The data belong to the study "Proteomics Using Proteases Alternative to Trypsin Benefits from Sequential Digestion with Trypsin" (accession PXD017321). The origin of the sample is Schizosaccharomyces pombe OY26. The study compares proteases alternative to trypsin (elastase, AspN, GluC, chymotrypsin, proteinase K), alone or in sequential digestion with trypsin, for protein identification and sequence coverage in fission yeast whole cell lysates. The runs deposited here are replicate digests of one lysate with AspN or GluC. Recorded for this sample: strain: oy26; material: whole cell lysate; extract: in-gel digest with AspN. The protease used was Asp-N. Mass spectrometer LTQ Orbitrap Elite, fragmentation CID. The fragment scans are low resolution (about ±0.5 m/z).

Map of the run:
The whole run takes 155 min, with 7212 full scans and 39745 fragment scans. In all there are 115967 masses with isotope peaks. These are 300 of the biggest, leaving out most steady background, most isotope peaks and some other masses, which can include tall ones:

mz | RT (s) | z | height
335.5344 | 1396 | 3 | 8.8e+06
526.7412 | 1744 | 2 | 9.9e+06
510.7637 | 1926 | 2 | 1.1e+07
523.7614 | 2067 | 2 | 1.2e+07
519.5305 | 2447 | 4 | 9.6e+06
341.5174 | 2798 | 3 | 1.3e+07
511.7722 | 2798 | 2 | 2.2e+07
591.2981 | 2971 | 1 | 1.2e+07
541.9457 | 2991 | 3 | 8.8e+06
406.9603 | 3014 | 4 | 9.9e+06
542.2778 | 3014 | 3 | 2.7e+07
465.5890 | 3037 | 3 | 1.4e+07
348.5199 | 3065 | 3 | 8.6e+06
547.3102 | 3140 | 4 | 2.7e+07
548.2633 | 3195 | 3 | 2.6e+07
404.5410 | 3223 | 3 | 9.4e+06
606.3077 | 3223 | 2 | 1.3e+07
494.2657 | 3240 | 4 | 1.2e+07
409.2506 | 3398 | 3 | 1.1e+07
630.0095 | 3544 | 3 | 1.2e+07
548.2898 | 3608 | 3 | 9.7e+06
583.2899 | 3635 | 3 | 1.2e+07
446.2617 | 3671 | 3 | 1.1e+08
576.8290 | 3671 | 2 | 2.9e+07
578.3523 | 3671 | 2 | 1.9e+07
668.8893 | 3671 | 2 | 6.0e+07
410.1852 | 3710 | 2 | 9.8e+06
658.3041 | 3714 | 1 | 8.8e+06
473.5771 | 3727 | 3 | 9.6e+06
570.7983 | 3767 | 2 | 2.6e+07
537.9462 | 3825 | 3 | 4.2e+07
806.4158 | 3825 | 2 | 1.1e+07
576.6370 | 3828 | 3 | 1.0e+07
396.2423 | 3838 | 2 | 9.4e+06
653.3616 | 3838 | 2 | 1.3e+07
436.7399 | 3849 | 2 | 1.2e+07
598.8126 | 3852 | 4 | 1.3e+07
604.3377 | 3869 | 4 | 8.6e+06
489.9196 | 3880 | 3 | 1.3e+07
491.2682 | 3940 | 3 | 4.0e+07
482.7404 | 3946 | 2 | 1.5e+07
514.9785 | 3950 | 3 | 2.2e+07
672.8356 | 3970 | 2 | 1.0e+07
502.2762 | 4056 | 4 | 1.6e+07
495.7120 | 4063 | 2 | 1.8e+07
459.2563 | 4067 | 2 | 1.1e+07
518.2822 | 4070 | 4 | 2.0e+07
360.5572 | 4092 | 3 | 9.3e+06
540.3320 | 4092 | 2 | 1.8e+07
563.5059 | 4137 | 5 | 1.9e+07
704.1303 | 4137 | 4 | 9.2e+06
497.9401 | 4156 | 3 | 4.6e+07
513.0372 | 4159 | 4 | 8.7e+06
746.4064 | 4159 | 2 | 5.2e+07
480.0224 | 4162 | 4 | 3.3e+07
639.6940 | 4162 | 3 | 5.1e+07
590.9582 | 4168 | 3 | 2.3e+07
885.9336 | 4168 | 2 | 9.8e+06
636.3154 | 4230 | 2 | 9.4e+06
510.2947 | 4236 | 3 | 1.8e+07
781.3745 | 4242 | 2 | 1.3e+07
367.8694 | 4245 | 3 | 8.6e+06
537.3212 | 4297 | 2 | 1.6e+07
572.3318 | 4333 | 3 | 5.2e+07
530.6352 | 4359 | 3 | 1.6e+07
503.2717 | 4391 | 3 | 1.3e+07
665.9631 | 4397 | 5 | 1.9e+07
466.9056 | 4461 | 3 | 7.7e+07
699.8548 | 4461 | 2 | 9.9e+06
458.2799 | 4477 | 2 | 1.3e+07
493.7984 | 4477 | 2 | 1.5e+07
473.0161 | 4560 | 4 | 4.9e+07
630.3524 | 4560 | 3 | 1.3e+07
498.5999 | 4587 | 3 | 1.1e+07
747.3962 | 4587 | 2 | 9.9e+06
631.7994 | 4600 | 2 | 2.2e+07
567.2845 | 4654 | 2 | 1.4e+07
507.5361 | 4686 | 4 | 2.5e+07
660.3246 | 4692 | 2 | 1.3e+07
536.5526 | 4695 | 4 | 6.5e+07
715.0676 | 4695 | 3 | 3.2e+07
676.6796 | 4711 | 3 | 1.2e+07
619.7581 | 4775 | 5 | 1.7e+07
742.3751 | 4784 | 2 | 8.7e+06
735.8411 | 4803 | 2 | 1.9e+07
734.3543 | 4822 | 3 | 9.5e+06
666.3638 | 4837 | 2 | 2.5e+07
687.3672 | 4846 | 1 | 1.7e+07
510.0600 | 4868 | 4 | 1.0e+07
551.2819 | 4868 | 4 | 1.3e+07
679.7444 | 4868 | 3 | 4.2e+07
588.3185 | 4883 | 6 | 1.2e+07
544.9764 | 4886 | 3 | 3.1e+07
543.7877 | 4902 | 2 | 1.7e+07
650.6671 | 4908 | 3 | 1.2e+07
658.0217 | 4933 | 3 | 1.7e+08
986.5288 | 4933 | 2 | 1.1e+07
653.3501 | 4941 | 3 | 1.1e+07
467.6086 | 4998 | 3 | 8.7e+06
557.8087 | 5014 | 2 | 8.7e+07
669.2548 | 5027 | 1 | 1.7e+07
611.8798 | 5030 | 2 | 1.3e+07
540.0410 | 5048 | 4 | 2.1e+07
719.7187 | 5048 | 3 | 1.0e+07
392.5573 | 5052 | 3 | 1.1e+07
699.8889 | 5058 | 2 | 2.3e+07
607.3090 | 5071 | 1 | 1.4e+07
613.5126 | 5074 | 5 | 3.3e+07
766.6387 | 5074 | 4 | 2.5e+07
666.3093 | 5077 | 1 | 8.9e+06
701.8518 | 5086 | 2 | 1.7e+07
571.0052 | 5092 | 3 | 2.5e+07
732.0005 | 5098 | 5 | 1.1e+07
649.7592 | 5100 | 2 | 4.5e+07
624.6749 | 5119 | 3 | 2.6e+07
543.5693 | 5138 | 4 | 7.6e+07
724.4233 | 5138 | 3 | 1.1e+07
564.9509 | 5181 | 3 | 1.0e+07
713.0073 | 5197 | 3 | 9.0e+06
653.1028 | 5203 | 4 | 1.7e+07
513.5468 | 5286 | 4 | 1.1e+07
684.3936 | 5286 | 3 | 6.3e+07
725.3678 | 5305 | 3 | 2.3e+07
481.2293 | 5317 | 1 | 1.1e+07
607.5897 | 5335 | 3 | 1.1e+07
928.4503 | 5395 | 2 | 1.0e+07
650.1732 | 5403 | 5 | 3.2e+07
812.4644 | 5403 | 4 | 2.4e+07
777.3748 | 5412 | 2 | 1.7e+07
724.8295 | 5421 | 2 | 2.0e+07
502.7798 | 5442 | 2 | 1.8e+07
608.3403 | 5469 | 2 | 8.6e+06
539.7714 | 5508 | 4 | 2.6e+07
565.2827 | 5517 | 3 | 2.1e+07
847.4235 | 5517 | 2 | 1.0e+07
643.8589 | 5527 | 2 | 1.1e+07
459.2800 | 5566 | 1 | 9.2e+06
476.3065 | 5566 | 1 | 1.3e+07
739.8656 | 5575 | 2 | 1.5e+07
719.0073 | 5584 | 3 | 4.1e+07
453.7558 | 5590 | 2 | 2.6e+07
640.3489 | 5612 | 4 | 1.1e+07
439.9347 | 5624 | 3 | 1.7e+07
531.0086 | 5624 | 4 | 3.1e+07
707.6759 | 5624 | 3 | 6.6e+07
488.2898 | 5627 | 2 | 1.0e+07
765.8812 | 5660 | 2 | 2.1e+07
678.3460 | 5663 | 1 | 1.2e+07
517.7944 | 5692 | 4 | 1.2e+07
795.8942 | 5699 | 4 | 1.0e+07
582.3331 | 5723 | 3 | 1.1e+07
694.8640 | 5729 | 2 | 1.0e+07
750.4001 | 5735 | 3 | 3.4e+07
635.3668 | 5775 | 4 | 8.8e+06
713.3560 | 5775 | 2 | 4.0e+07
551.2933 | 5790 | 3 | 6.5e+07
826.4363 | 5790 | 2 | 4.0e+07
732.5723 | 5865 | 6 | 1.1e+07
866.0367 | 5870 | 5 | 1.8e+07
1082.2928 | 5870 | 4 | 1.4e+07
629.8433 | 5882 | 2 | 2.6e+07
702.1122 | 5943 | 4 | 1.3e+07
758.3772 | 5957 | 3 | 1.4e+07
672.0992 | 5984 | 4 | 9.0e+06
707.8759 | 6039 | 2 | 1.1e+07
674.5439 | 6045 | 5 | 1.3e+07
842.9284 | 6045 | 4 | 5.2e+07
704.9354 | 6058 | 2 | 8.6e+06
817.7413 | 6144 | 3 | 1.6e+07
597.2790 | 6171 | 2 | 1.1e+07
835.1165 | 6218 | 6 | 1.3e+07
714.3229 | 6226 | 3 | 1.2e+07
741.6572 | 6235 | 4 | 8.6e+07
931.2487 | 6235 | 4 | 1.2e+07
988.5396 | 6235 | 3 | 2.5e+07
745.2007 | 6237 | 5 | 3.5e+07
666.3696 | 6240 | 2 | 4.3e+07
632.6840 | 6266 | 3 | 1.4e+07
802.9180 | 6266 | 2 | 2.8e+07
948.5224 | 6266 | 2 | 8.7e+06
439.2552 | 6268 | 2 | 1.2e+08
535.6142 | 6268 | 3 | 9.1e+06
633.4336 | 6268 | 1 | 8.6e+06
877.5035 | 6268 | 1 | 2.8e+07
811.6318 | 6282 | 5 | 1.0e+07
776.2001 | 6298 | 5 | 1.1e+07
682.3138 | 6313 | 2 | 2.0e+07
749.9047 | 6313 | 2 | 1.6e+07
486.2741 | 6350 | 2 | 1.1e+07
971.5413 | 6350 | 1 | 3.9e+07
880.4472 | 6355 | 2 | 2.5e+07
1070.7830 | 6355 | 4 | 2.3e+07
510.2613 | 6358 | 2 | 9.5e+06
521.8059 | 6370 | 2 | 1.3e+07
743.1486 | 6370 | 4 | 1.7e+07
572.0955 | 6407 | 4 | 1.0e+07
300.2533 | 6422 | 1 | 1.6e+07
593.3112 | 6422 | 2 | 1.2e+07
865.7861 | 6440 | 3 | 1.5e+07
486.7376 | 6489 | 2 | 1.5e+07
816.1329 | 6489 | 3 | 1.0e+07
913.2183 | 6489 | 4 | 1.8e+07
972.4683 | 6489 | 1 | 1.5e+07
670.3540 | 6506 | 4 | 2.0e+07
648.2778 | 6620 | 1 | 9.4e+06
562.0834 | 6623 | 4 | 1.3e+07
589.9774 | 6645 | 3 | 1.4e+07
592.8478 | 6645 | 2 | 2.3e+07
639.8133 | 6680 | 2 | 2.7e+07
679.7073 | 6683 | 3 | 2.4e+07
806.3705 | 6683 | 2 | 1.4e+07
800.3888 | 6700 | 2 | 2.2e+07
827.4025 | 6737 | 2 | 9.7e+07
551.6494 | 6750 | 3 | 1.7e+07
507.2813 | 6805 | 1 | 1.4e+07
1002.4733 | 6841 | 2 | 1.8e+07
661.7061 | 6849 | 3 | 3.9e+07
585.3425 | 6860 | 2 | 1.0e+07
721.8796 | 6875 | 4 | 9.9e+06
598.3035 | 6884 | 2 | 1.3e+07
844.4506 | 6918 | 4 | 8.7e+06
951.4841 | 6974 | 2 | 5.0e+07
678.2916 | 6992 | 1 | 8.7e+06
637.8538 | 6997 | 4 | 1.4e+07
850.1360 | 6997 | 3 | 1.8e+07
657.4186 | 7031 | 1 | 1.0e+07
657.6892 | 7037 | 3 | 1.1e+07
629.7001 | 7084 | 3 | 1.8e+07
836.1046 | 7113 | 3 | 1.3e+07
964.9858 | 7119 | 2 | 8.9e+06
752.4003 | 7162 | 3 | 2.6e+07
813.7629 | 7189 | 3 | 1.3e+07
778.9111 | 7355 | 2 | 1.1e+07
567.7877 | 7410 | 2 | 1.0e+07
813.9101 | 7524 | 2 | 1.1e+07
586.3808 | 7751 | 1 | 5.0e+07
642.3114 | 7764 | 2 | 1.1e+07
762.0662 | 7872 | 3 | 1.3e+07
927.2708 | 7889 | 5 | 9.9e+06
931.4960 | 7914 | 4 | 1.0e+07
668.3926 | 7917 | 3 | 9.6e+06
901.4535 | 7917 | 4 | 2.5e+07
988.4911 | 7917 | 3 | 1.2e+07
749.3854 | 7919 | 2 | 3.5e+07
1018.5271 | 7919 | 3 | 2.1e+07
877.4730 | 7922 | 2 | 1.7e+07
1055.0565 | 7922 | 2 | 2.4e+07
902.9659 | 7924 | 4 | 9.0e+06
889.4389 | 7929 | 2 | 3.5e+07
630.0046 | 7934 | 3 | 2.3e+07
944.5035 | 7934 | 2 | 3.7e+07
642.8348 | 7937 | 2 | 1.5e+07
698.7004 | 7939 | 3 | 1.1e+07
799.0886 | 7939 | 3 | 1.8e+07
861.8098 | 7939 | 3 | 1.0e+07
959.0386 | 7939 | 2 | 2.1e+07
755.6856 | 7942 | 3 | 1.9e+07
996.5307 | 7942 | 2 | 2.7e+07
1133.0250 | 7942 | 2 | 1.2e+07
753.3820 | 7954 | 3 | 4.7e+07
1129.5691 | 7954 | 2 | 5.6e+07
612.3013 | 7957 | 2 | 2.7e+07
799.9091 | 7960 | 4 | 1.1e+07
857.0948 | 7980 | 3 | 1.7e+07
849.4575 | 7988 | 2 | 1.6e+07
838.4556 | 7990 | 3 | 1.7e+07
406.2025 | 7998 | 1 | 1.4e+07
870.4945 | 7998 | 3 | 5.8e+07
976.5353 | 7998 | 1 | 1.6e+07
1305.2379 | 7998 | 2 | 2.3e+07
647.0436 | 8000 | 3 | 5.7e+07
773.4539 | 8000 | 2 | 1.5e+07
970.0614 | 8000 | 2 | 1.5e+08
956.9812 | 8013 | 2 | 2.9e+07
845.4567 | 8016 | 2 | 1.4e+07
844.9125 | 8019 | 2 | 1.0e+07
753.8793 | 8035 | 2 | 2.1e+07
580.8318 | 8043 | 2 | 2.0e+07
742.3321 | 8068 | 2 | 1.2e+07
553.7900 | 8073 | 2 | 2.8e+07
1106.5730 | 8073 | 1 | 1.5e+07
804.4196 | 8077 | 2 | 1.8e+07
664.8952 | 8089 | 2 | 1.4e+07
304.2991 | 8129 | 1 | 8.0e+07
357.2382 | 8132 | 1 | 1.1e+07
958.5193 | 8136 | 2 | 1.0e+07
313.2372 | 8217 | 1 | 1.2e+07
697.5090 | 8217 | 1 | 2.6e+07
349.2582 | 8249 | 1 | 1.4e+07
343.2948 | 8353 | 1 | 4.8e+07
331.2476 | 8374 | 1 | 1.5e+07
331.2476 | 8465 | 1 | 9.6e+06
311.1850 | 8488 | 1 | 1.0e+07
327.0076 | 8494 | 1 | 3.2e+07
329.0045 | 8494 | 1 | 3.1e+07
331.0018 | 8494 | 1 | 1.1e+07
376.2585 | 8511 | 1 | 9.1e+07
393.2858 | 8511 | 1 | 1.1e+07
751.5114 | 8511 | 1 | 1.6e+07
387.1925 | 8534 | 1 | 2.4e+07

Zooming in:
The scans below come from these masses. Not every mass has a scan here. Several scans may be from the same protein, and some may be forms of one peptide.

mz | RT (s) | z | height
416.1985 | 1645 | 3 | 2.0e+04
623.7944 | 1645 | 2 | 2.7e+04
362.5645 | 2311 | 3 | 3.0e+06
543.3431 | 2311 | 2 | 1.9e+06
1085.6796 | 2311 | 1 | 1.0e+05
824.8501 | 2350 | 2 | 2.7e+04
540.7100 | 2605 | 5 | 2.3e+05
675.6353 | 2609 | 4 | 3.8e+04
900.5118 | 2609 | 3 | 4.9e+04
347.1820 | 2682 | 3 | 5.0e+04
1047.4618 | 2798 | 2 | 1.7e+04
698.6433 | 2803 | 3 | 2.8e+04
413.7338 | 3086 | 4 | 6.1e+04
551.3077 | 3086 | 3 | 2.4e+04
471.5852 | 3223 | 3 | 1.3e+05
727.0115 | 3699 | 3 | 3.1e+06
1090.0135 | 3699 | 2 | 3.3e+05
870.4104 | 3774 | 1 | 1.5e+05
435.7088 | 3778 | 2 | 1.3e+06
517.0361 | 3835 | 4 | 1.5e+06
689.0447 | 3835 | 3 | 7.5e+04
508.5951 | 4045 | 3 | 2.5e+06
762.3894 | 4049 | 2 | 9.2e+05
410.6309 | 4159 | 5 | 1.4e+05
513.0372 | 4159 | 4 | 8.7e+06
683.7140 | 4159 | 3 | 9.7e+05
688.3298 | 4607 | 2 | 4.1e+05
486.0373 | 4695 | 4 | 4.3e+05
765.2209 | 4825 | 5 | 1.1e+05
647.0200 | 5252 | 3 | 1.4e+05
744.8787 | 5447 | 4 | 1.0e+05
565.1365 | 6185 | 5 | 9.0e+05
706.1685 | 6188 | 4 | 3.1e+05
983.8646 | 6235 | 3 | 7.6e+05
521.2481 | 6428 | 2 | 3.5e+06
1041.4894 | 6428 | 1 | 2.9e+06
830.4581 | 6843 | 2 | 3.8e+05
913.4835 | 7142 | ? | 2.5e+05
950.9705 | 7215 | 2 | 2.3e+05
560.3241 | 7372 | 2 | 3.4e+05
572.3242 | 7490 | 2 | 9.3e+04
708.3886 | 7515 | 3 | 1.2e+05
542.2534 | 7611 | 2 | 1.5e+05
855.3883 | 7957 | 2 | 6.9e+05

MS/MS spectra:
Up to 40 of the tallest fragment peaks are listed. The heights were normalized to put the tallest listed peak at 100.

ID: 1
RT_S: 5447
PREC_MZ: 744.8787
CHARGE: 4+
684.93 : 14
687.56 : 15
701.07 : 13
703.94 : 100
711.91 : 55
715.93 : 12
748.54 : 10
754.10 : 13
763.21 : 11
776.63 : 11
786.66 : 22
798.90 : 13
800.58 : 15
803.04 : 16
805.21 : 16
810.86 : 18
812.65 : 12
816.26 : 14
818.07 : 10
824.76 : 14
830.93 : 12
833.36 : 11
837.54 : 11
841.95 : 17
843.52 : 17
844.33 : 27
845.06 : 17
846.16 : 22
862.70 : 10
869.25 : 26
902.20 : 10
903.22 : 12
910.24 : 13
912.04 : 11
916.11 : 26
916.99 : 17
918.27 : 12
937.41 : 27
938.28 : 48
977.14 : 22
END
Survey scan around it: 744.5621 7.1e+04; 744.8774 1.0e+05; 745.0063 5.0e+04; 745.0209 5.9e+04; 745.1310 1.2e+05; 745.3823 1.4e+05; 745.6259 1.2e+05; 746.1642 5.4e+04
Fragment annotation: nothing assigned
First choice: DEKTMQLAKQIAVSFHGYEAPTRENL
Assignment confidence: 60%
Could also be: PLSLHDKAREFFKRMEDGDEESLKV 10%

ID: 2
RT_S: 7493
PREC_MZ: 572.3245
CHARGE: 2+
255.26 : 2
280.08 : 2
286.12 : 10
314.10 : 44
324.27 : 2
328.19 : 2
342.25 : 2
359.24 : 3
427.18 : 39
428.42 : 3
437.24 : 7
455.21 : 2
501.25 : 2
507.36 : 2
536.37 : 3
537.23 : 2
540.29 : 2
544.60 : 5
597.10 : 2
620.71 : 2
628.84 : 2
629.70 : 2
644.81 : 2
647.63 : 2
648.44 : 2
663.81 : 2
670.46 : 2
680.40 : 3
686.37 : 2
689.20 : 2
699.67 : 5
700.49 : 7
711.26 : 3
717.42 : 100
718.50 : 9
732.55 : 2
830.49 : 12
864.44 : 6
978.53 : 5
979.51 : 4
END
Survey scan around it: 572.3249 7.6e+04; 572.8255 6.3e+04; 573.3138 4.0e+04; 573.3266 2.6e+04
Fragment annotation:
280.08: y2
507.36: y4
717.42: y6
359.24: y6^2
830.49: y7
314.10: b3
427.18: b4
864.44: b8
978.53: b9
286.12: a3
718.50: y6 iso1
First choice: (ac)-GDVIPLKVNF
Assignment confidence: 99%

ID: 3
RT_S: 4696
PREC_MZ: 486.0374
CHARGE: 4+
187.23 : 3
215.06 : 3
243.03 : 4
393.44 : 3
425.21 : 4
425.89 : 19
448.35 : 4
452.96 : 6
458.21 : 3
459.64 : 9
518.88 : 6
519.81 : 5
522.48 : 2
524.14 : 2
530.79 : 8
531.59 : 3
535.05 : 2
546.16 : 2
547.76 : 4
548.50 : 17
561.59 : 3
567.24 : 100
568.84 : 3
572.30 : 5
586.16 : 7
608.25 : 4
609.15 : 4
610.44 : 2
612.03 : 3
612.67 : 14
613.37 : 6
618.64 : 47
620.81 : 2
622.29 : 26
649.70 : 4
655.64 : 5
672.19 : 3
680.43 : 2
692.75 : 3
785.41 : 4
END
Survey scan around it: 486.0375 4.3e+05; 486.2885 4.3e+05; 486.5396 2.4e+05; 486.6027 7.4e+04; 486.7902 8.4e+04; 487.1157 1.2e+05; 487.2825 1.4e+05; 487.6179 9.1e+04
Fragment annotation:
518.88: b9^2
618.64: y6 or b11^2
First choice: DLKPENLLLTVSGSLKIT
Assignment confidence: 70%

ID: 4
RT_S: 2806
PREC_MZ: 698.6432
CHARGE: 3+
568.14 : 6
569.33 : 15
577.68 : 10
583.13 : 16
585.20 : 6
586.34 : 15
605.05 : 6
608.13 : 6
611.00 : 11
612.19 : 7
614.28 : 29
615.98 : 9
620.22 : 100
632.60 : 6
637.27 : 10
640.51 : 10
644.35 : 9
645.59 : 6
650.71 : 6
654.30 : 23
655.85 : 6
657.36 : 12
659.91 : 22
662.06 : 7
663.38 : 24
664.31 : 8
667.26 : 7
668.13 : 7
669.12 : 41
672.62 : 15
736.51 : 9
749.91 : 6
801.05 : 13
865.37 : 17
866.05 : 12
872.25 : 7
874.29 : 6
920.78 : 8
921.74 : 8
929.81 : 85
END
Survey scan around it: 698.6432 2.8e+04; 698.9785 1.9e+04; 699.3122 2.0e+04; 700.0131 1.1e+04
Fragment annotation:
672.62: b12^2
801.05: b14^2
865.37: b15^2
929.81: b16^2
620.22: b16^3
669.12: b17^3
736.51: b13^2 or b7-H2O
First choice: DGRAKPESSYHDQEEQFA
Assignment confidence: 90%

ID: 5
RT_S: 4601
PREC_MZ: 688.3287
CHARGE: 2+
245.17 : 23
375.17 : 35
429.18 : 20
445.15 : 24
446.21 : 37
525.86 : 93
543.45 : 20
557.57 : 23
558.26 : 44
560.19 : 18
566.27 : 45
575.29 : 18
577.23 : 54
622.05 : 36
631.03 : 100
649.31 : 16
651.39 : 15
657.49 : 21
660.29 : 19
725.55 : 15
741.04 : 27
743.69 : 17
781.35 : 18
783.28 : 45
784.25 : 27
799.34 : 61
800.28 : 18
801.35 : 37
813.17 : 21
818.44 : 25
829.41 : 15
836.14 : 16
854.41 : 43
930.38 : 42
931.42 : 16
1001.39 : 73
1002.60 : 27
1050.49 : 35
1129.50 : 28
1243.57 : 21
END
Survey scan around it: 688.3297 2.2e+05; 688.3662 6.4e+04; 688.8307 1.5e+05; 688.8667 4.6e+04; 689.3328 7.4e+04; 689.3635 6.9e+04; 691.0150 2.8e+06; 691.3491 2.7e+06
Fragment annotation:
375.17: y3
446.21: y4
577.23: y5
818.44: y7
566.27: y10^2
631.03: y11^2
245.17: b2
445.15: b4
558.26: b5
799.34: b7
930.38: b8
1001.39: b9
1129.50: b10
1243.57: b11
429.18: y4-NH3
560.19: y5-NH3
801.35: y7-NH3
781.35: b7-H2O
800.28: b7 iso1
First choice: DEEALQIMAKNN
Assignment confidence: 99%

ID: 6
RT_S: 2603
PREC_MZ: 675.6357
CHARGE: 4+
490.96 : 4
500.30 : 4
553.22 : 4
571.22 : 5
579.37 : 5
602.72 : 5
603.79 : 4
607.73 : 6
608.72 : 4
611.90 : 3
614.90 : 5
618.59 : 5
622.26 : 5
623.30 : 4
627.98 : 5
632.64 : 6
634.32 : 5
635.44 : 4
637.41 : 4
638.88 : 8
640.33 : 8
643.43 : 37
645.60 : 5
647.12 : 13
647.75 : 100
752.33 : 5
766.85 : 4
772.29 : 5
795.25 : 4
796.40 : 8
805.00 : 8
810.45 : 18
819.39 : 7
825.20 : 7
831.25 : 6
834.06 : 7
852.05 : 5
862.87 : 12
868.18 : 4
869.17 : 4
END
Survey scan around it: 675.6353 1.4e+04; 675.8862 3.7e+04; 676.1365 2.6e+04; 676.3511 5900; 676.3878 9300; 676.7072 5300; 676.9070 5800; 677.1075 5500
Fragment annotation:
819.39: y7
810.45: y13^2
637.41: b6
862.87: b15^2
805.00: b21^3
First choice: PSAPRKQSKTYKVPRRPFESARL
Assignment confidence: 99%

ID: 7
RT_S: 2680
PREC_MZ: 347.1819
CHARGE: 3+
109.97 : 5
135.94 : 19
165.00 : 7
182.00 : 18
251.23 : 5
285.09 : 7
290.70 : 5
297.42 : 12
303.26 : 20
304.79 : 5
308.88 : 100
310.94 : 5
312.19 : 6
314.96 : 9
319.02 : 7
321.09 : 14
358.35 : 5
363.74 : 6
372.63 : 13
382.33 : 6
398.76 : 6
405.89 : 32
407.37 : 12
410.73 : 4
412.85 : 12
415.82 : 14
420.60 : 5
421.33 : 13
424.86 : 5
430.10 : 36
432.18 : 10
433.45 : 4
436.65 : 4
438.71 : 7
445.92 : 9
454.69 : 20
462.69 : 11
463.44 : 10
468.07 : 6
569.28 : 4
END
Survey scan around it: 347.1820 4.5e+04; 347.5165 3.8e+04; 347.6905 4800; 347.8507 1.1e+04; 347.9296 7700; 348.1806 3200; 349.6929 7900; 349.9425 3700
Fragment annotation:
182.00: y1
319.02: y2
432.18: y3
569.28: y4
285.09: y4^2
405.89: y6^2
462.69: y7^2
308.88: y7^3
304.79: b5^2
430.10: b7^2
109.97: imm. H
135.94: imm. Y
First choice: DNKLHIHY
Assignment confidence: 99%

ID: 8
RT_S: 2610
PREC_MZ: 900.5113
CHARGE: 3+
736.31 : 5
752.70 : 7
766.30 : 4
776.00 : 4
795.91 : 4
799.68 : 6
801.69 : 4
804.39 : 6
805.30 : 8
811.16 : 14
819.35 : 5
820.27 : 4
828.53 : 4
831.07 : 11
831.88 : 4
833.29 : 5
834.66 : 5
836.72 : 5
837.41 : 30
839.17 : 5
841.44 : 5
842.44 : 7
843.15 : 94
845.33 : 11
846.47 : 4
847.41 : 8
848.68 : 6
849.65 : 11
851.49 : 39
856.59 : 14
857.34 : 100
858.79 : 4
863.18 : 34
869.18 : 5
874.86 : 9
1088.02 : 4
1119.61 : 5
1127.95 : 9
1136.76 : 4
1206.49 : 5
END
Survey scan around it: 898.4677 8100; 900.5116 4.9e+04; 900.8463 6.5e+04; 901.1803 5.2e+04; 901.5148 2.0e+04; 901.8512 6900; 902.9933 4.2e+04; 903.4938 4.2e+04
Fragment annotation:
819.35: y7
863.18: b15^2
1127.95: b19^2
First choice: PSAPRKQSKTYKVPRRPFESARL
Assignment confidence: 60%

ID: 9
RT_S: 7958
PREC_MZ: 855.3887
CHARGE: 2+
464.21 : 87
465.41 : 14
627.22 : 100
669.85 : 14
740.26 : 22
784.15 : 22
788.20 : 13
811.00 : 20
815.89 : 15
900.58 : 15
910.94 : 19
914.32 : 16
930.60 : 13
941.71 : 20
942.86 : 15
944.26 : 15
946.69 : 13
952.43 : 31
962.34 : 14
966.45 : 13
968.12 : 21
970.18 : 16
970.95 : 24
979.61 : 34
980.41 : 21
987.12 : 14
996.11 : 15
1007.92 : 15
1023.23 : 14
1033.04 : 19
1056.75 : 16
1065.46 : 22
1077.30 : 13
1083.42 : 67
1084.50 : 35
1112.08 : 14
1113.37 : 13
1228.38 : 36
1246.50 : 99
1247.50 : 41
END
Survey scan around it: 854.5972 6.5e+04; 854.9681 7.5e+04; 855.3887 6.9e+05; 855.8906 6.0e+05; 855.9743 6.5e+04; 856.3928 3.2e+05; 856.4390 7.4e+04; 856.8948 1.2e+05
Fragment annotation:
464.21: y4
627.22: y5
740.26: y6
784.15: b7
1083.42: b10
1246.50: b11
952.43: b9-H2O
1065.46: b10-H2O
465.41: y4 iso1
1084.50: b10 iso1
1247.50: b11 iso1
First choice: DTFAYADSVLYPSNF
Assignment confidence: 90%

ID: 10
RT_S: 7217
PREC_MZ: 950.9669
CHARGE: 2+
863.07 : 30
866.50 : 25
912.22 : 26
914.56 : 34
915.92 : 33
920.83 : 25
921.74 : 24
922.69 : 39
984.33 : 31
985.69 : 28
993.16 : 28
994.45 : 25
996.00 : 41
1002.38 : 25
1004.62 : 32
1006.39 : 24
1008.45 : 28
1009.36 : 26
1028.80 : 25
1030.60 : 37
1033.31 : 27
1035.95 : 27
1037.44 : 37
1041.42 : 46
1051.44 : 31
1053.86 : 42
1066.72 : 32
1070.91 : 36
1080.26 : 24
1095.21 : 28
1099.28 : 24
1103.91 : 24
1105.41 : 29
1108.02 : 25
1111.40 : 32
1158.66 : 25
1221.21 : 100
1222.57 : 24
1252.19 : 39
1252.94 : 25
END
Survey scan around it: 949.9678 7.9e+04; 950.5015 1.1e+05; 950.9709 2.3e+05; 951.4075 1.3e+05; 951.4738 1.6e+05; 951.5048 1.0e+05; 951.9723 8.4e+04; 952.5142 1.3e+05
Fragment annotation: nothing assigned
First choice: no reliable match

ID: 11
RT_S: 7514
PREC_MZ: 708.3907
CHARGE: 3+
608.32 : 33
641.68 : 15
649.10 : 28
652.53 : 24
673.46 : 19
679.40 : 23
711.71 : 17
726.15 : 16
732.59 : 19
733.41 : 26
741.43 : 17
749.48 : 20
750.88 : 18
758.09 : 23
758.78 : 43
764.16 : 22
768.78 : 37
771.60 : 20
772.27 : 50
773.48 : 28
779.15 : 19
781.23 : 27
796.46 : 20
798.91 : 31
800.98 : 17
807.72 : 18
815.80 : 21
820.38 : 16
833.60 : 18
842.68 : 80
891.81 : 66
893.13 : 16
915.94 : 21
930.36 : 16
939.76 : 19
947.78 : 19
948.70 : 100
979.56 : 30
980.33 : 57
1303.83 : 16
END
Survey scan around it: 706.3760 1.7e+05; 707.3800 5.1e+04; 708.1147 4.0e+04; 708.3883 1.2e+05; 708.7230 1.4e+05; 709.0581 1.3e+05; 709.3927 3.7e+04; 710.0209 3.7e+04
Fragment annotation:
608.32: y4
820.38: y6
798.91: y13^2
1303.83: b12
652.53: b12^2
758.78: b14^2
915.94: b16^2
979.56: b17^2
749.48: b14-H2O^2
891.81: y15^2 or y7
First choice: DILVSIIDHEPAIVWQKF
Assignment confidence: 90%

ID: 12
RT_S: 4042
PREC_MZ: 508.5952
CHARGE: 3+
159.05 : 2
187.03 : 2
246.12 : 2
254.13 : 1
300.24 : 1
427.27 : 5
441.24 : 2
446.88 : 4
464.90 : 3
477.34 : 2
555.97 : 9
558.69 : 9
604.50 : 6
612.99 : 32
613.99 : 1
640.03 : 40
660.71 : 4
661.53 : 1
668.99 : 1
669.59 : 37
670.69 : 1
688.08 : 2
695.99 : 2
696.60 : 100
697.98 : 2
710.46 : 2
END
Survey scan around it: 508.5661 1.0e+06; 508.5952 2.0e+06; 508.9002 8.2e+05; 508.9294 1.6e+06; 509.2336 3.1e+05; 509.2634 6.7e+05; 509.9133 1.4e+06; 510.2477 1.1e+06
Fragment annotation:
246.12: y2
555.97: y4
558.69: b10^2
640.03: b11^2
696.60: b12^2
First choice: DRLRNAAGNFYIN
Assignment confidence: 90%

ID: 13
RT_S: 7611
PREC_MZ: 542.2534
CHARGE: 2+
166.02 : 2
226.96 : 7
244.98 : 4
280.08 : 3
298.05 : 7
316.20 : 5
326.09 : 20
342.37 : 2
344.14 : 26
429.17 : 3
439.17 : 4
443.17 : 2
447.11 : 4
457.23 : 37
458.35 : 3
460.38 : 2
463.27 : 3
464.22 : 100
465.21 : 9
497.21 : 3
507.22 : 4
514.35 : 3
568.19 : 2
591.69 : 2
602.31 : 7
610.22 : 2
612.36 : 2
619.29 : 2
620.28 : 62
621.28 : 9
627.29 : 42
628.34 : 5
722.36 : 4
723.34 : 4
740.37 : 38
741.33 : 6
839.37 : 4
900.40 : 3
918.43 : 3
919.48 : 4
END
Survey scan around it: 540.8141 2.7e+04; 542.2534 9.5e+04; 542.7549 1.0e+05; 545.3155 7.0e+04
Relative to scan 9, the neutral mass is about 626.27 Da lighter. The peaks in common include that scan's y4, y5 and y6. Shifted by that mass: scan 9's b10 to 457.23 (b4 here), b11 to 620.28 (b5 here).
Fragment annotation:
166.02: y1
280.08: y2
464.22: y4
627.29: y5
740.37: y6
839.37: y7
244.98: b2
344.14: b3
457.23: b4
620.28: b5
918.43: b8
447.11: y4-NH3
610.22: y5-NH3
722.36: y6-H2O
326.09: b3-H2O
439.17: b4-H2O
602.31: b5-H2O
900.40: b8-H2O
316.20: a3
458.35: b4 iso1
465.21: y4 iso1
621.28: b5 iso1
628.34: y5 iso1
741.33: y6 iso1
First choice: (ac)-DSVLYPSNF
Assignment confidence: 85%

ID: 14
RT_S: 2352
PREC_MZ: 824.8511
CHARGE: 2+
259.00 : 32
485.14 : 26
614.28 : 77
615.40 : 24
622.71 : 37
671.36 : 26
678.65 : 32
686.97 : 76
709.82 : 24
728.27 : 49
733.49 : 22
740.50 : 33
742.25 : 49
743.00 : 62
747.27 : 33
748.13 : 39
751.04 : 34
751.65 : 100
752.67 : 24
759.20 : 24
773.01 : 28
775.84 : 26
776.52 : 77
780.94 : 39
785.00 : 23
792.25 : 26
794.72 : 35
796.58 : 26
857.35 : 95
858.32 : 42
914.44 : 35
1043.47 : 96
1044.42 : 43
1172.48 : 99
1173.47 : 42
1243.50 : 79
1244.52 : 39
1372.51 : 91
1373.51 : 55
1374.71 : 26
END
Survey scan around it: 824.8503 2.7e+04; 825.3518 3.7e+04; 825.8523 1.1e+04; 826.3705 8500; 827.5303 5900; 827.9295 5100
Fragment annotation:
792.25: y7
485.14: b4
614.28: b5
671.36: b6
728.27: b7
857.35: b8
914.44: b9
1043.47: b10
1172.48: b11
1243.50: b12
1372.51: b13
686.97: b13^2
759.20: y14-H2O^2
615.40: b5 iso1
858.32: b8 iso1
1044.42: b10 iso1
1173.47: b11 iso1
1244.52: b12 iso1
1373.51: b13 iso1
First choice: LRSQEGGEGEEAEEE
Assignment confidence: 99%

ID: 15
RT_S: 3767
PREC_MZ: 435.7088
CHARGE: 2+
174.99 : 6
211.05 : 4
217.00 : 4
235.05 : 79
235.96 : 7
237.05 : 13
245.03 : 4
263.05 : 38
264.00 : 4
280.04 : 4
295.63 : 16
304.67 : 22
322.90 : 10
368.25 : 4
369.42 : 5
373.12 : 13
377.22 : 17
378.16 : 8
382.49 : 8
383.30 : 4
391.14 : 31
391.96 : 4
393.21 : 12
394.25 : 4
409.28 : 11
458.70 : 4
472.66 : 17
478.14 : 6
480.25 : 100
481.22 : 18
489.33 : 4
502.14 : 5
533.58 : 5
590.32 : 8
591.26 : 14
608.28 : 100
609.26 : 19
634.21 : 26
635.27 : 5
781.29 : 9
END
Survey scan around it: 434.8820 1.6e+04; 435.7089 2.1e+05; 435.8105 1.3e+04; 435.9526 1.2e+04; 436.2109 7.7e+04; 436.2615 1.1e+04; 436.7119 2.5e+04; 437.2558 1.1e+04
Fragment annotation:
237.05: y2
393.21: y3
480.25: y4
608.28: y5
304.67: y5^2
263.05: b2
391.14: b3
478.14: b4
634.21: b5
781.29: b6
590.32: y5-H2O
591.26: y5-NH3
295.63: y5-H2O^2
245.03: b2-H2O
373.12: b3-H2O
235.05: a2
391.96: b3 iso1
394.25: y3 iso1
481.22: y4 iso1
609.26: y5 iso1
635.27: b5 iso1
First choice: DFQSRFA
Assignment confidence: 99%

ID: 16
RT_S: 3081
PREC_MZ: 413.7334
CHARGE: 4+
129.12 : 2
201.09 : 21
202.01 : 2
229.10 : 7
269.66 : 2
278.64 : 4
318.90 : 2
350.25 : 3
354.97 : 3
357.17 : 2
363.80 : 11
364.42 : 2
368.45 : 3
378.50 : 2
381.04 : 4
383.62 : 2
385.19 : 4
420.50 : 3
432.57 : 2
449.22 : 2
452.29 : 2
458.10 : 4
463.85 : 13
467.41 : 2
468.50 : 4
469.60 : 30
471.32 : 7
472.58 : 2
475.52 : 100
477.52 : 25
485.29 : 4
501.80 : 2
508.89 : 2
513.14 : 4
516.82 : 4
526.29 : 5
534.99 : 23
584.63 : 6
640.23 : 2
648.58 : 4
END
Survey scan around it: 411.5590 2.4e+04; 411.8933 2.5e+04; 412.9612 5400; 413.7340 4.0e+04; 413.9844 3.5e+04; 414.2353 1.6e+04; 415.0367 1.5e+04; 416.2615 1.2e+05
Fragment annotation:
363.80: y6^2
420.50: y7^2
477.52: y8^2
534.99: y9^2
648.58: y11^2
475.52: y12^3
229.10: b2
357.17: b3
485.29: b4
463.85: b8^2
129.12: y1-H2O
201.09: a2
First choice: DIKQVDNLLHNKSK
Assignment confidence: 99%

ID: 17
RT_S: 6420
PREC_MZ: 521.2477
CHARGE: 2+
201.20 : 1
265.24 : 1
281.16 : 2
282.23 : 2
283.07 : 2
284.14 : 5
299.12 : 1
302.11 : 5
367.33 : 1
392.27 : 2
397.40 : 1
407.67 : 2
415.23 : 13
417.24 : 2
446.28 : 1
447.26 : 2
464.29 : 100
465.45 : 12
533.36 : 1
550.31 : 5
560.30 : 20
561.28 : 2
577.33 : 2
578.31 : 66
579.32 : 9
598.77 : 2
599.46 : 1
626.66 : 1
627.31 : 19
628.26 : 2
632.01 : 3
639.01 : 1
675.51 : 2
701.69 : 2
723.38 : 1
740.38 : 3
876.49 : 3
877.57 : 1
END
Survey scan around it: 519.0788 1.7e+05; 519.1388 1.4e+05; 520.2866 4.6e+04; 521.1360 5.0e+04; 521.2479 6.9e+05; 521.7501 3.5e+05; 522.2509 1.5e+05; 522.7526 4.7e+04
Compared with scan 13, the neutral mass is about 42.01 Da lighter. Shared peaks include scan 13's y4, y5 and y6. Moved by the same mass: that scan's b3 to 302.11, b4 to 415.23, b5 to 578.31, b8 to 876.49.
Fragment annotation:
464.29: y4
627.31: y5
740.38: y6
302.11: b3
415.23: b4
578.31: b5
876.49: b8
284.14: b3-H2O
560.30: b5-H2O
550.31: a5
465.45: y4 iso1
579.32: b5 iso1
628.26: y5 iso1
877.57: b8 iso1
First choice: DSVLYPSNF
Assignment confidence: 99%

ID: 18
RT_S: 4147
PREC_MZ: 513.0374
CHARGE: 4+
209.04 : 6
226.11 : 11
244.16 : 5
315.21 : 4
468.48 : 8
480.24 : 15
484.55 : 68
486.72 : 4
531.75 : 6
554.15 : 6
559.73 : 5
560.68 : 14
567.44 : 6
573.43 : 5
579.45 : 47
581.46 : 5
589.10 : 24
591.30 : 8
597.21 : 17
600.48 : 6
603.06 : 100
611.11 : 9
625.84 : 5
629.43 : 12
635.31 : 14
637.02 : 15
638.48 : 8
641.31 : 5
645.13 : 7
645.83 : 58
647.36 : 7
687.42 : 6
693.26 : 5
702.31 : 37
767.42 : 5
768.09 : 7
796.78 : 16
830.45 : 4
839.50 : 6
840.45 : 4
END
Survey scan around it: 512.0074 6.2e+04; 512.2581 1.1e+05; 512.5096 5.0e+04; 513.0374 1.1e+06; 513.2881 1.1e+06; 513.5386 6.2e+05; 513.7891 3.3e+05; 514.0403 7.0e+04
Fragment annotation:
600.48: y5
687.42: y6
589.10: y10^2
702.31: y12^2
767.42: y13^2
839.50: y15^2
579.45: y16^3
603.06: y17^3
244.16: b2
315.21: b3
647.36: b7
635.31: b18^3
226.11: b2-H2O
645.83: y11^2 or y18^3
First choice: DKAGSGMILSRFVSPRSIK
Assignment confidence: 99%

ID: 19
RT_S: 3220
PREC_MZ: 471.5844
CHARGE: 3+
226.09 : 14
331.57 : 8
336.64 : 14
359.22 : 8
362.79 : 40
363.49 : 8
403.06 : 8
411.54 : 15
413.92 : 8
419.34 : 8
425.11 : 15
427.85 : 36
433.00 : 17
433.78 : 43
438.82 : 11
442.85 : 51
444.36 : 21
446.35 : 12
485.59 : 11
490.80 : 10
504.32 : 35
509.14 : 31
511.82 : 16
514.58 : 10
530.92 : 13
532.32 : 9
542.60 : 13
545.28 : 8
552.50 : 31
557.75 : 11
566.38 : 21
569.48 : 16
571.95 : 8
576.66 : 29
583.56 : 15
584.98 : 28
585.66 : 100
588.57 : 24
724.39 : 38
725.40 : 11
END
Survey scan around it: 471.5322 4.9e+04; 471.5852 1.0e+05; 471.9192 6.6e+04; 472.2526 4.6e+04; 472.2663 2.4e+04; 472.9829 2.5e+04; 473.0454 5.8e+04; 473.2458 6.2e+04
Fragment annotation:
411.54: y3
724.39: y6
362.79: y6^2
419.34: y7^2
585.66: y10^2
444.36: b8^2
583.56: b10^2
576.66: b5 or y10-H2O^2
725.40: y6 iso1
First choice: DKFGKLPTDYTK
Assignment confidence: 99%

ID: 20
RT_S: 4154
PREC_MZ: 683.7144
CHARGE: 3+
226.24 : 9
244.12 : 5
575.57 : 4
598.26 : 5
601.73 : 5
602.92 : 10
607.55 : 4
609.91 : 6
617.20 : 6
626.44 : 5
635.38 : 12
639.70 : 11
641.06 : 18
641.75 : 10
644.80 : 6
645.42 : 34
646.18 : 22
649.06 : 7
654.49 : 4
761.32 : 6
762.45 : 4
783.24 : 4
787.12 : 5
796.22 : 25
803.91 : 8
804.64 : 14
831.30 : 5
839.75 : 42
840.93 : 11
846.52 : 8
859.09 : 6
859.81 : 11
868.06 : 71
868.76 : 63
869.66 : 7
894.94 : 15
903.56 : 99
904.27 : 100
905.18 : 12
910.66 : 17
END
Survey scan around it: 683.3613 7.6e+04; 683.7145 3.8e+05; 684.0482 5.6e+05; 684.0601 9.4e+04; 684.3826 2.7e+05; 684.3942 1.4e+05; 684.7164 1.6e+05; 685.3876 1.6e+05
Same neutral mass as scan 18, in a different charge state and at about the same time. Shared peaks include scan 18's b2, b18^3, y15^2 and y17^3.
Fragment annotation:
645.42: y11^2
796.22: y14^2
839.75: y15^2
868.06: y16^2
903.56: y17^2
602.92: y17^3
244.12: b2
635.38: b18^3
787.12: y14-H2O^2
859.09: y16-H2O^2
226.24: b2-H2O
First choice: DKAGSGMILSRFVSPRSIK
Assignment confidence: 90%

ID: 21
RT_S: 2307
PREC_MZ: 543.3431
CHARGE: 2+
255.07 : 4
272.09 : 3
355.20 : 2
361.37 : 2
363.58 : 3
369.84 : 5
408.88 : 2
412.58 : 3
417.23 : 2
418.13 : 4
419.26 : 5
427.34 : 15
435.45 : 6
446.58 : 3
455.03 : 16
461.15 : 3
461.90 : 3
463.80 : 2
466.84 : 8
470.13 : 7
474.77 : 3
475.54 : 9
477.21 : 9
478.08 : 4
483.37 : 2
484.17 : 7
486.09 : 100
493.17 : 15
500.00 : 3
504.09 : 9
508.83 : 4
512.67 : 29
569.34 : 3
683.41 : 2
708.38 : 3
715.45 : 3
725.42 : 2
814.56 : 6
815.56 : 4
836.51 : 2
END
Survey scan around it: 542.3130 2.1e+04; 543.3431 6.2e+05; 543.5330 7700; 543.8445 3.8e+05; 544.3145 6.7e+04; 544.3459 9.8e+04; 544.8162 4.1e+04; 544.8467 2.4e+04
Fragment annotation:
361.37: y3
715.45: y6
814.56: y7
486.09: y8^2
272.09: b2
470.13: b4
569.34: b5
725.42: b6
427.34: b7^2
255.07: b2-NH3
708.38: b6-NH3
836.51: b7-NH3
815.56: y7 iso1
First choice: DRVVVRKLT
Assignment confidence: 99%

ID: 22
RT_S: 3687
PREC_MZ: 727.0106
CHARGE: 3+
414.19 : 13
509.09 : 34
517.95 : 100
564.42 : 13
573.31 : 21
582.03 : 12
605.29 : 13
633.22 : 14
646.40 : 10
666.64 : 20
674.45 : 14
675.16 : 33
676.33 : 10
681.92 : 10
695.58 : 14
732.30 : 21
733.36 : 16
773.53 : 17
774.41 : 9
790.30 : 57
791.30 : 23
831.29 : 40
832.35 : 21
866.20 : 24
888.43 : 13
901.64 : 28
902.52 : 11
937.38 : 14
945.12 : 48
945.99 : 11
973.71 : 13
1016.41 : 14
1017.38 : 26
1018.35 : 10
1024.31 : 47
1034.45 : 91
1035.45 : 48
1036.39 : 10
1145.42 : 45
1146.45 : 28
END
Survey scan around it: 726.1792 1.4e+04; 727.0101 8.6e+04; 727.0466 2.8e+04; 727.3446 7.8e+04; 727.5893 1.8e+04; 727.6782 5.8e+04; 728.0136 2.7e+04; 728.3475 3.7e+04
Fragment annotation:
605.29: y6
790.30: y9
937.38: y10
1034.45: y11
517.95: y11^2
582.03: y12^2
646.40: y13^2
675.16: y14^2
633.22: b6
732.30: b7
831.29: b8
1017.38: b10
509.09: b10^2
1145.42: b11
695.58: b13^2
866.20: b17^2
901.64: b18^2
945.12: b19^2
973.71: b20^2
1024.31: b21^2
1016.41: y11-H2O
564.42: b11-H2O^2
888.43: b9 or y19^2
791.30: y9 iso1
832.35: b8 iso1
1018.35: b10 iso1
1035.45: y11 iso1
1146.45: b11 iso1
First choice: DKC(cam)TGAVVGEQPFGGARASGTN
Assignment confidence: 99%

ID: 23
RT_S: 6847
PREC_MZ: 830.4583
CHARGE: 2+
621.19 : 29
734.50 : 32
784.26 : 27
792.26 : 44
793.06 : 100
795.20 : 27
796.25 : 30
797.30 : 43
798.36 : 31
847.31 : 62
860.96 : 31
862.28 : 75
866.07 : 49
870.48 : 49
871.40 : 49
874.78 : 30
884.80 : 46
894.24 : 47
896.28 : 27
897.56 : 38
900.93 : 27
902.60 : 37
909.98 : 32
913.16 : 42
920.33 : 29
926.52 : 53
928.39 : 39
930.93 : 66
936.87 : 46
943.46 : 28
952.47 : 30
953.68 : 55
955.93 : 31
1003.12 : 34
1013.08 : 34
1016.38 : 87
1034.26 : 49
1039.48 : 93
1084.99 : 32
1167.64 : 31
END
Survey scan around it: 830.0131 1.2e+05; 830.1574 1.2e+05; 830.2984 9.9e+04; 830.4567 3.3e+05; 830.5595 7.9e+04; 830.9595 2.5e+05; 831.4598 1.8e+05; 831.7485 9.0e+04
Fragment annotation:
621.19: y6
734.50: y7
847.31: y8
926.52: b8
1039.48: b9
1167.64: b10
795.20: b7-H2O
First choice: DSLKQLQLLQAFQAG
Assignment confidence: 90%

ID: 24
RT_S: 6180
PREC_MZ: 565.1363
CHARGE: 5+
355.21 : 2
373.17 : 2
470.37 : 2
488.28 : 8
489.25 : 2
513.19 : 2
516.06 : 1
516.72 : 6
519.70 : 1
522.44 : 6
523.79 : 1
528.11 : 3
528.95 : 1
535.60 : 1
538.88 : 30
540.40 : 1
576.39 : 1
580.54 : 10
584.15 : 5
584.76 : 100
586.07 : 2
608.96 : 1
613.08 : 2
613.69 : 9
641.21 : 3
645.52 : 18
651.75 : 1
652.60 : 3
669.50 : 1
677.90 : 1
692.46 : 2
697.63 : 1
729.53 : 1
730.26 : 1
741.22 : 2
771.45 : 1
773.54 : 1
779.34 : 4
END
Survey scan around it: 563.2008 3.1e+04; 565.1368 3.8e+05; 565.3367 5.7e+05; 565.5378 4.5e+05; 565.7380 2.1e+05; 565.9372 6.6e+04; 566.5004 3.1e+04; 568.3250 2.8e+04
Fragment annotation:
488.28: b4
538.88: b14^3
489.25: b4 iso1
First choice: DEKDPKRLFEGNAIIRRLVRLGIL
Assignment confidence: 90%

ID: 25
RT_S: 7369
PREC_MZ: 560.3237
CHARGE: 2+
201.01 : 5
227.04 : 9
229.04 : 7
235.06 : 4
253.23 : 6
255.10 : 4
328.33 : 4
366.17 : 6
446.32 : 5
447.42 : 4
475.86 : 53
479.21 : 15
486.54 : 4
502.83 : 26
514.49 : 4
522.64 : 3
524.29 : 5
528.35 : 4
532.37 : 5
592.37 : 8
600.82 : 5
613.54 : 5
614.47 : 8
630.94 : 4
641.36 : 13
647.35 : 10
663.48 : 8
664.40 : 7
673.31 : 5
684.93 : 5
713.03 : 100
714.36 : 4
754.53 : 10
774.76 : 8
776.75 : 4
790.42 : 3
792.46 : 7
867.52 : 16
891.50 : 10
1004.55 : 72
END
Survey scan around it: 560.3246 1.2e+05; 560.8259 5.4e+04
Fragment annotation:
253.23: y2
366.17: y3
479.21: y4
592.37: y5
663.48: y6
792.46: y7
891.50: y8
446.32: y8^2
229.04: b2
528.35: b5
641.36: b6
754.53: b7
867.52: b8
235.06: y2-H2O
502.83: y9^2 or b9^2
1004.55: y9 or b9
First choice: DIVEALLLHP
Assignment confidence: 95%

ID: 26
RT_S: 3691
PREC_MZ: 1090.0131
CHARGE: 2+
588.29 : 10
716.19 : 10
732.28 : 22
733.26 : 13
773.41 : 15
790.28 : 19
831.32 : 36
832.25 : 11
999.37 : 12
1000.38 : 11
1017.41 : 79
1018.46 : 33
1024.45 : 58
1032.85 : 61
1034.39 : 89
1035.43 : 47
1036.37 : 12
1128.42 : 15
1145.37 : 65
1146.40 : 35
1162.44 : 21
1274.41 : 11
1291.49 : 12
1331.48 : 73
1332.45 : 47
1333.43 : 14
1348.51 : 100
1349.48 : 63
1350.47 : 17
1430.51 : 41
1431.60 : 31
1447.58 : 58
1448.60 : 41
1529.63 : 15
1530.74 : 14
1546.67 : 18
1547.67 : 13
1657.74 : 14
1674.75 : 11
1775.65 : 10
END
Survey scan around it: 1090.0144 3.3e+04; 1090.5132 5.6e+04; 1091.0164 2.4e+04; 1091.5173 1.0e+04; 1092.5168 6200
The same neutral mass as scan 22, in a different charge state and at about the same time. Shared peaks include that scan's b7, b8, b10, b11, y9 and y11.
Fragment annotation:
733.26: y8
790.28: y9
1034.39: y11
1162.44: y12
1291.49: y13
1348.51: y14
1447.58: y15
1546.67: y16
1674.75: y18
1775.65: y19
1032.85: y21^2
732.28: b7
831.32: b8
1017.41: b10
1145.37: b11
716.19: y8-NH3
1274.41: y13-NH3
1331.48: y14-NH3
1529.63: y16-NH3
1657.74: y18-NH3
999.37: b10-H2O
1128.42: b11-NH3
832.25: b8 iso1
1018.46: b10 iso1
1035.43: y11 iso1
1146.40: b11 iso1
1332.45: y14-NH3 iso1
1349.48: y14 iso1
1448.60: y15 iso1
1530.74: y16-NH3 iso1
1547.67: y16 iso1
First choice: DKC(cam)TGAVVGEQPFGGARASGTN
Assignment confidence: 99%

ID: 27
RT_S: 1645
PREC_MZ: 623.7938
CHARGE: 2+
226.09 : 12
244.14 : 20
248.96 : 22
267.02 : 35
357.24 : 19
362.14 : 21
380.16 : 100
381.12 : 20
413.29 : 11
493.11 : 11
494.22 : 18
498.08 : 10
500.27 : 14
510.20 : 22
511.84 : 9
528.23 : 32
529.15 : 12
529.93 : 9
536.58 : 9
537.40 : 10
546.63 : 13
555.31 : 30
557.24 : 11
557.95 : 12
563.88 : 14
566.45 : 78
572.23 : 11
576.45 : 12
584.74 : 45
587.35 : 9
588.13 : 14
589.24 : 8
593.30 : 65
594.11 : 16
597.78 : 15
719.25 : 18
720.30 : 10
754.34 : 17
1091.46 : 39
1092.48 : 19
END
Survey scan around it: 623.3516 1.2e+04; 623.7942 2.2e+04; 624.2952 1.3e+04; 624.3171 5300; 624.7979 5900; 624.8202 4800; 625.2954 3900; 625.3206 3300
Fragment annotation:
493.11: y4
719.25: y6
566.45: y10^2
528.23: b5
754.34: b7
1091.46: b10
510.20: b5-H2O
500.27: a5
529.15: b5 iso1
720.30: y6 iso1
1092.48: b10 iso1
First choice: DGRAKPESSYH
Assignment confidence: 99%

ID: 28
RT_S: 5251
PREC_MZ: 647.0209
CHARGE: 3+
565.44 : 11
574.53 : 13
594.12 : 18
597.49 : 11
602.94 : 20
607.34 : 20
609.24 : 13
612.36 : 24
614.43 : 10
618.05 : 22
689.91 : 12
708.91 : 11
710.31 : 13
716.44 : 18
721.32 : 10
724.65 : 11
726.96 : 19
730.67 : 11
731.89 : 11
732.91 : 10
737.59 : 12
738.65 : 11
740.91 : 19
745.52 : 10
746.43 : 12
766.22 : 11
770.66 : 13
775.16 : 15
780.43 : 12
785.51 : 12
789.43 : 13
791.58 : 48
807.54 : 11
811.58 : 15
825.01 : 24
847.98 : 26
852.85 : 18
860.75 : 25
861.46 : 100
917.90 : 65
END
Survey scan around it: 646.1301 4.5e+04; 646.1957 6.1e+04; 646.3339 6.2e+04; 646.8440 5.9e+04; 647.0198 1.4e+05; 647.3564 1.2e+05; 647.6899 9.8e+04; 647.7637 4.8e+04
Fragment annotation:
721.32: y6
602.94: y10^2
607.34: b5
811.58: b13^2
861.46: b14^2
917.90: b15^2
First choice: MNLTFKNLQQQKFVIS
Assignment confidence: 99%

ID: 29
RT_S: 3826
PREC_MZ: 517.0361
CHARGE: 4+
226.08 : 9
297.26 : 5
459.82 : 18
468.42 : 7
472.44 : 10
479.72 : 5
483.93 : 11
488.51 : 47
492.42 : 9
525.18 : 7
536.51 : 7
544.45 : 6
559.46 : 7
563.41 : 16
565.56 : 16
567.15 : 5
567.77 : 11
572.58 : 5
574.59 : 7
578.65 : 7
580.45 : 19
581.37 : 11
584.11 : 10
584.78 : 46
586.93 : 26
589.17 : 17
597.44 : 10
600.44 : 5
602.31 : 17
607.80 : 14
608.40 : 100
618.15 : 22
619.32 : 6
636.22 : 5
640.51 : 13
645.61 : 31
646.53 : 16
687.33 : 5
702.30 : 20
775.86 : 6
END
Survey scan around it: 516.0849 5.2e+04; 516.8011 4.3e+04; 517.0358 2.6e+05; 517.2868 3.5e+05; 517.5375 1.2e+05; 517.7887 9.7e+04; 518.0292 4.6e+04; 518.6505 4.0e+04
Against scan 18, the neutral mass is about 15.99 Da heavier. Recurring here: scan 18's y5, y6, y10^2 and y12^2. Moved by the same mass, divided by the ion's charge: that scan's y16^3 to 584.78, y17^3 to 608.40.
Fragment annotation:
600.44: y5
687.33: y6
589.17: y10^2
645.61: y11^2
702.30: y12^2
468.42: y12^3
565.56: y15^3
584.78: y16^3
608.40: y17^3
488.51: b10^2
226.08: b2-H2O
297.26: b3-H2O
479.72: b10-H2O^2
640.51: b12^2 or b18^3
First choice: DKAGSGM(ox)ILSRFVSPRSIK
Assignment confidence: 99%

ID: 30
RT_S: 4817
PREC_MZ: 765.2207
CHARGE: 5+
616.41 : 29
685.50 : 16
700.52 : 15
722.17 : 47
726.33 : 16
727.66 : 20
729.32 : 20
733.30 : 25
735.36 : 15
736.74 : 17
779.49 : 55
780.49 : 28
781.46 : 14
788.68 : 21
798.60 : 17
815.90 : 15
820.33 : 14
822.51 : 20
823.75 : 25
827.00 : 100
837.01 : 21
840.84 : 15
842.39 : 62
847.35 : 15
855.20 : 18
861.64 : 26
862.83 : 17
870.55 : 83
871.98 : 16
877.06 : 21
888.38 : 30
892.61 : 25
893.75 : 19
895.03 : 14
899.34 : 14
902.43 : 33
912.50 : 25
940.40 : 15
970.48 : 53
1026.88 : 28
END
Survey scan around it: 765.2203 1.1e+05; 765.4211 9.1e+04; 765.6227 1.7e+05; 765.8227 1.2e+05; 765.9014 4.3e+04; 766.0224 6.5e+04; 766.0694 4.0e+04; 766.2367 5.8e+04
Fragment annotation:
616.41: y6
779.49: y7
892.61: y8
1026.88: y17^2
780.49: y7 iso1
First choice: DTKISELKEKIQTQQNYEVERQKLIYSGRILA
Assignment confidence: 60%

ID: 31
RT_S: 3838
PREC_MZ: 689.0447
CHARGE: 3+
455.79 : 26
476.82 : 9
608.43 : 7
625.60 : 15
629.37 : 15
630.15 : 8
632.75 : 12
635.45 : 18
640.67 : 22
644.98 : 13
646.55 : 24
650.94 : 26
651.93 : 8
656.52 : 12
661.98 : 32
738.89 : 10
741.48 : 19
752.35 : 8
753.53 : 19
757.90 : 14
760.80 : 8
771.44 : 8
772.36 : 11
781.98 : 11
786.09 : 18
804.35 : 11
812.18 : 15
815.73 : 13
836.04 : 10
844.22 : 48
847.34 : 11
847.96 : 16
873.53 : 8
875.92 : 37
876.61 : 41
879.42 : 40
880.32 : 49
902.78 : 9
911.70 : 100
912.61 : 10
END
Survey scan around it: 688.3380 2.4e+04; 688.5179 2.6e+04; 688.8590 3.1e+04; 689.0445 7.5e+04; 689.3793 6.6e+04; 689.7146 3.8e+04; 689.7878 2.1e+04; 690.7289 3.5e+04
Relative to scan 20, this peptide measures about 15.99 Da heavier. Shifted by that mass, divided by the ion's charge: that scan's y14^2 to 804.35, y15^2 to 847.96, y16^2 to 875.92, y17^2 to 911.70.
Fragment annotation:
804.35: y14^2
847.96: y15^2
875.92: y16^2
911.70: y17^2
650.94: y18^3
781.98: b15^2
640.67: b12^2 or b18^3
First choice: DKAGSGM(ox)ILSRFVSPRSIK
Assignment confidence: 90%

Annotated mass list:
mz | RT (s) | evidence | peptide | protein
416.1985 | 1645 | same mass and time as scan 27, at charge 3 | DGRAKPESSYH | ght5
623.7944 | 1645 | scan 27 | DGRAKPESSYH | ght5
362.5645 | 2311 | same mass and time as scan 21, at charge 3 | DRVVVRKLT | SPBC24C6.04
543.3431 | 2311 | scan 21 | DRVVVRKLT | SPBC24C6.04
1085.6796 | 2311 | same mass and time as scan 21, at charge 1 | DRVVVRKLT | SPBC24C6.04
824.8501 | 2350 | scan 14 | LRSQEGGEGEEAEEE | rps901
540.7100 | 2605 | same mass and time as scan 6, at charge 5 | PSAPRKQSKTYKVPRRPFESARL | rps901 (or a close relative)
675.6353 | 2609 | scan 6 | PSAPRKQSKTYKVPRRPFESARL | rps901 (or a close relative)
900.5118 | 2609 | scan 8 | PSAPRKQSKTYKVPRRPFESARL (uncertain) | rps901 (or a close relative), if the peptide is right
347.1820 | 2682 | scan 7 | DNKLHIHY | SPBC2F12.05c
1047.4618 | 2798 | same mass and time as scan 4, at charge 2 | DGRAKPESSYHDQEEQFA | ght5
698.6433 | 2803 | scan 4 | DGRAKPESSYHDQEEQFA | ght5
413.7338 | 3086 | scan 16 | DIKQVDNLLHNKSK | SPBC2F12.05c
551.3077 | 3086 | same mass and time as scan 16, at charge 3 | DIKQVDNLLHNKSK | SPBC2F12.05c
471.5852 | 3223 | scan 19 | DKFGKLPTDYTK | SPBC2F12.05c
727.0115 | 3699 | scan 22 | DKC(cam)TGAVVGEQPFGGARASGTN | SPBC24C6.04
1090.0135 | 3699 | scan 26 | DKC(cam)TGAVVGEQPFGGARASGTN | SPBC24C6.04
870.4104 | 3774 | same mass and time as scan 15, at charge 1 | DFQSRFA | ght5 (or a close relative)
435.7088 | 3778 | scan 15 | DFQSRFA | ght5 (or a close relative)
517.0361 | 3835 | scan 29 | DKAGSGM(ox)ILSRFVSPRSIK | SPBC24C6.04
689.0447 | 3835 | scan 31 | DKAGSGM(ox)ILSRFVSPRSIK | SPBC24C6.04
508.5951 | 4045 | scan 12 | DRLRNAAGNFYIN | SPBC24C6.04
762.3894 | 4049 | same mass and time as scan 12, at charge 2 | DRLRNAAGNFYIN | SPBC24C6.04
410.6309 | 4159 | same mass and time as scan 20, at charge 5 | DKAGSGMILSRFVSPRSIK | SPBC24C6.04
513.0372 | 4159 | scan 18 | DKAGSGMILSRFVSPRSIK | SPBC24C6.04
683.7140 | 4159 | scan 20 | DKAGSGMILSRFVSPRSIK | SPBC24C6.04
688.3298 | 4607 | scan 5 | DEEALQIMAKNN | ght5
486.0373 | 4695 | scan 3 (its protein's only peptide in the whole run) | DLKPENLLLTVSGSLKIT (uncertain) | hal4, if the peptide is right (rests on one peptide)
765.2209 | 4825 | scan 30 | DTKISELKEKIQTQQNYEVERQKLIYSGRILA (uncertain) | rhp23, if the peptide is right
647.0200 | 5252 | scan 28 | MNLTFKNLQQQKFVIS | rhp23
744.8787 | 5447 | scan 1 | DEKTMQLAKQIAVSFHGYEAPTRENL (uncertain) | SPBC2F12.05c, if the peptide is right
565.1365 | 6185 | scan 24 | DEKDPKRLFEGNAIIRRLVRLGIL | rps901 (or a close relative)
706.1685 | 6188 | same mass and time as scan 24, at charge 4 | DEKDPKRLFEGNAIIRRLVRLGIL | rps901 (or a close relative)
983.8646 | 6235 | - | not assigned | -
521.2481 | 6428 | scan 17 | DSVLYPSNF | SPBC24C6.04
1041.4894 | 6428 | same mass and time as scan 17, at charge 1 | DSVLYPSNF | SPBC24C6.04
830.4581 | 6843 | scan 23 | DSLKQLQLLQAFQAG | SPBC2F12.05c
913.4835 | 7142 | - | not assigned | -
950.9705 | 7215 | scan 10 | not assigned | -
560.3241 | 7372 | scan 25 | DIVEALLLHP | SPBC2F12.05c
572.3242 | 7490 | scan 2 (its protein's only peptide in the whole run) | (ac)-GDVIPLKVNF | cwf3 (rests on one peptide)
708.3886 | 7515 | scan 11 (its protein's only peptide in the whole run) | DILVSIIDHEPAIVWQKF | SPBC216.01c (rests on one peptide)
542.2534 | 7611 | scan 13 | (ac)-DSVLYPSNF | SPBC24C6.04
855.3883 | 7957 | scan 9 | DTFAYADSVLYPSNF | SPBC24C6.04

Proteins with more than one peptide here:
- Scans 4, 5, 15 and 27: 4 peptides of High-affinity glucose transporter ght5 (ght5, P78831). These scans cover residues 35-41, 212-223 and 529-546 of its 546 residues. 1 of the peptides could also come from a close relative.
- Scans 6, 14 and 24: 3 peptides of Small ribosomal subunit protein uS4A (rps901, Q09757). These scans cover residues 2-24, 63-86 and 177-191 of its 191 residues. 2 of the peptides could also come from a close relative. Scan 8 may belong here too.
- Scans 7, 16, 19, 23 and 25: 5 peptides of Oxysterol-binding protein homolog C2F12.05c (SPBC2F12.05c, O14340). These scans cover residues 24-52, 103-112, 219-230 and 533-540 of its 1310 residues. Scan 1 may belong here too.
- Scans 9, 12, 13, 17, 18, 20, 21, 22, 26, 29 and 31: 6 peptides of Probable delta-1-pyrroline-5-carboxylate dehydrogenase (SPBC24C6.04, O74766). These scans cover residues 471-548 of its 548 residues.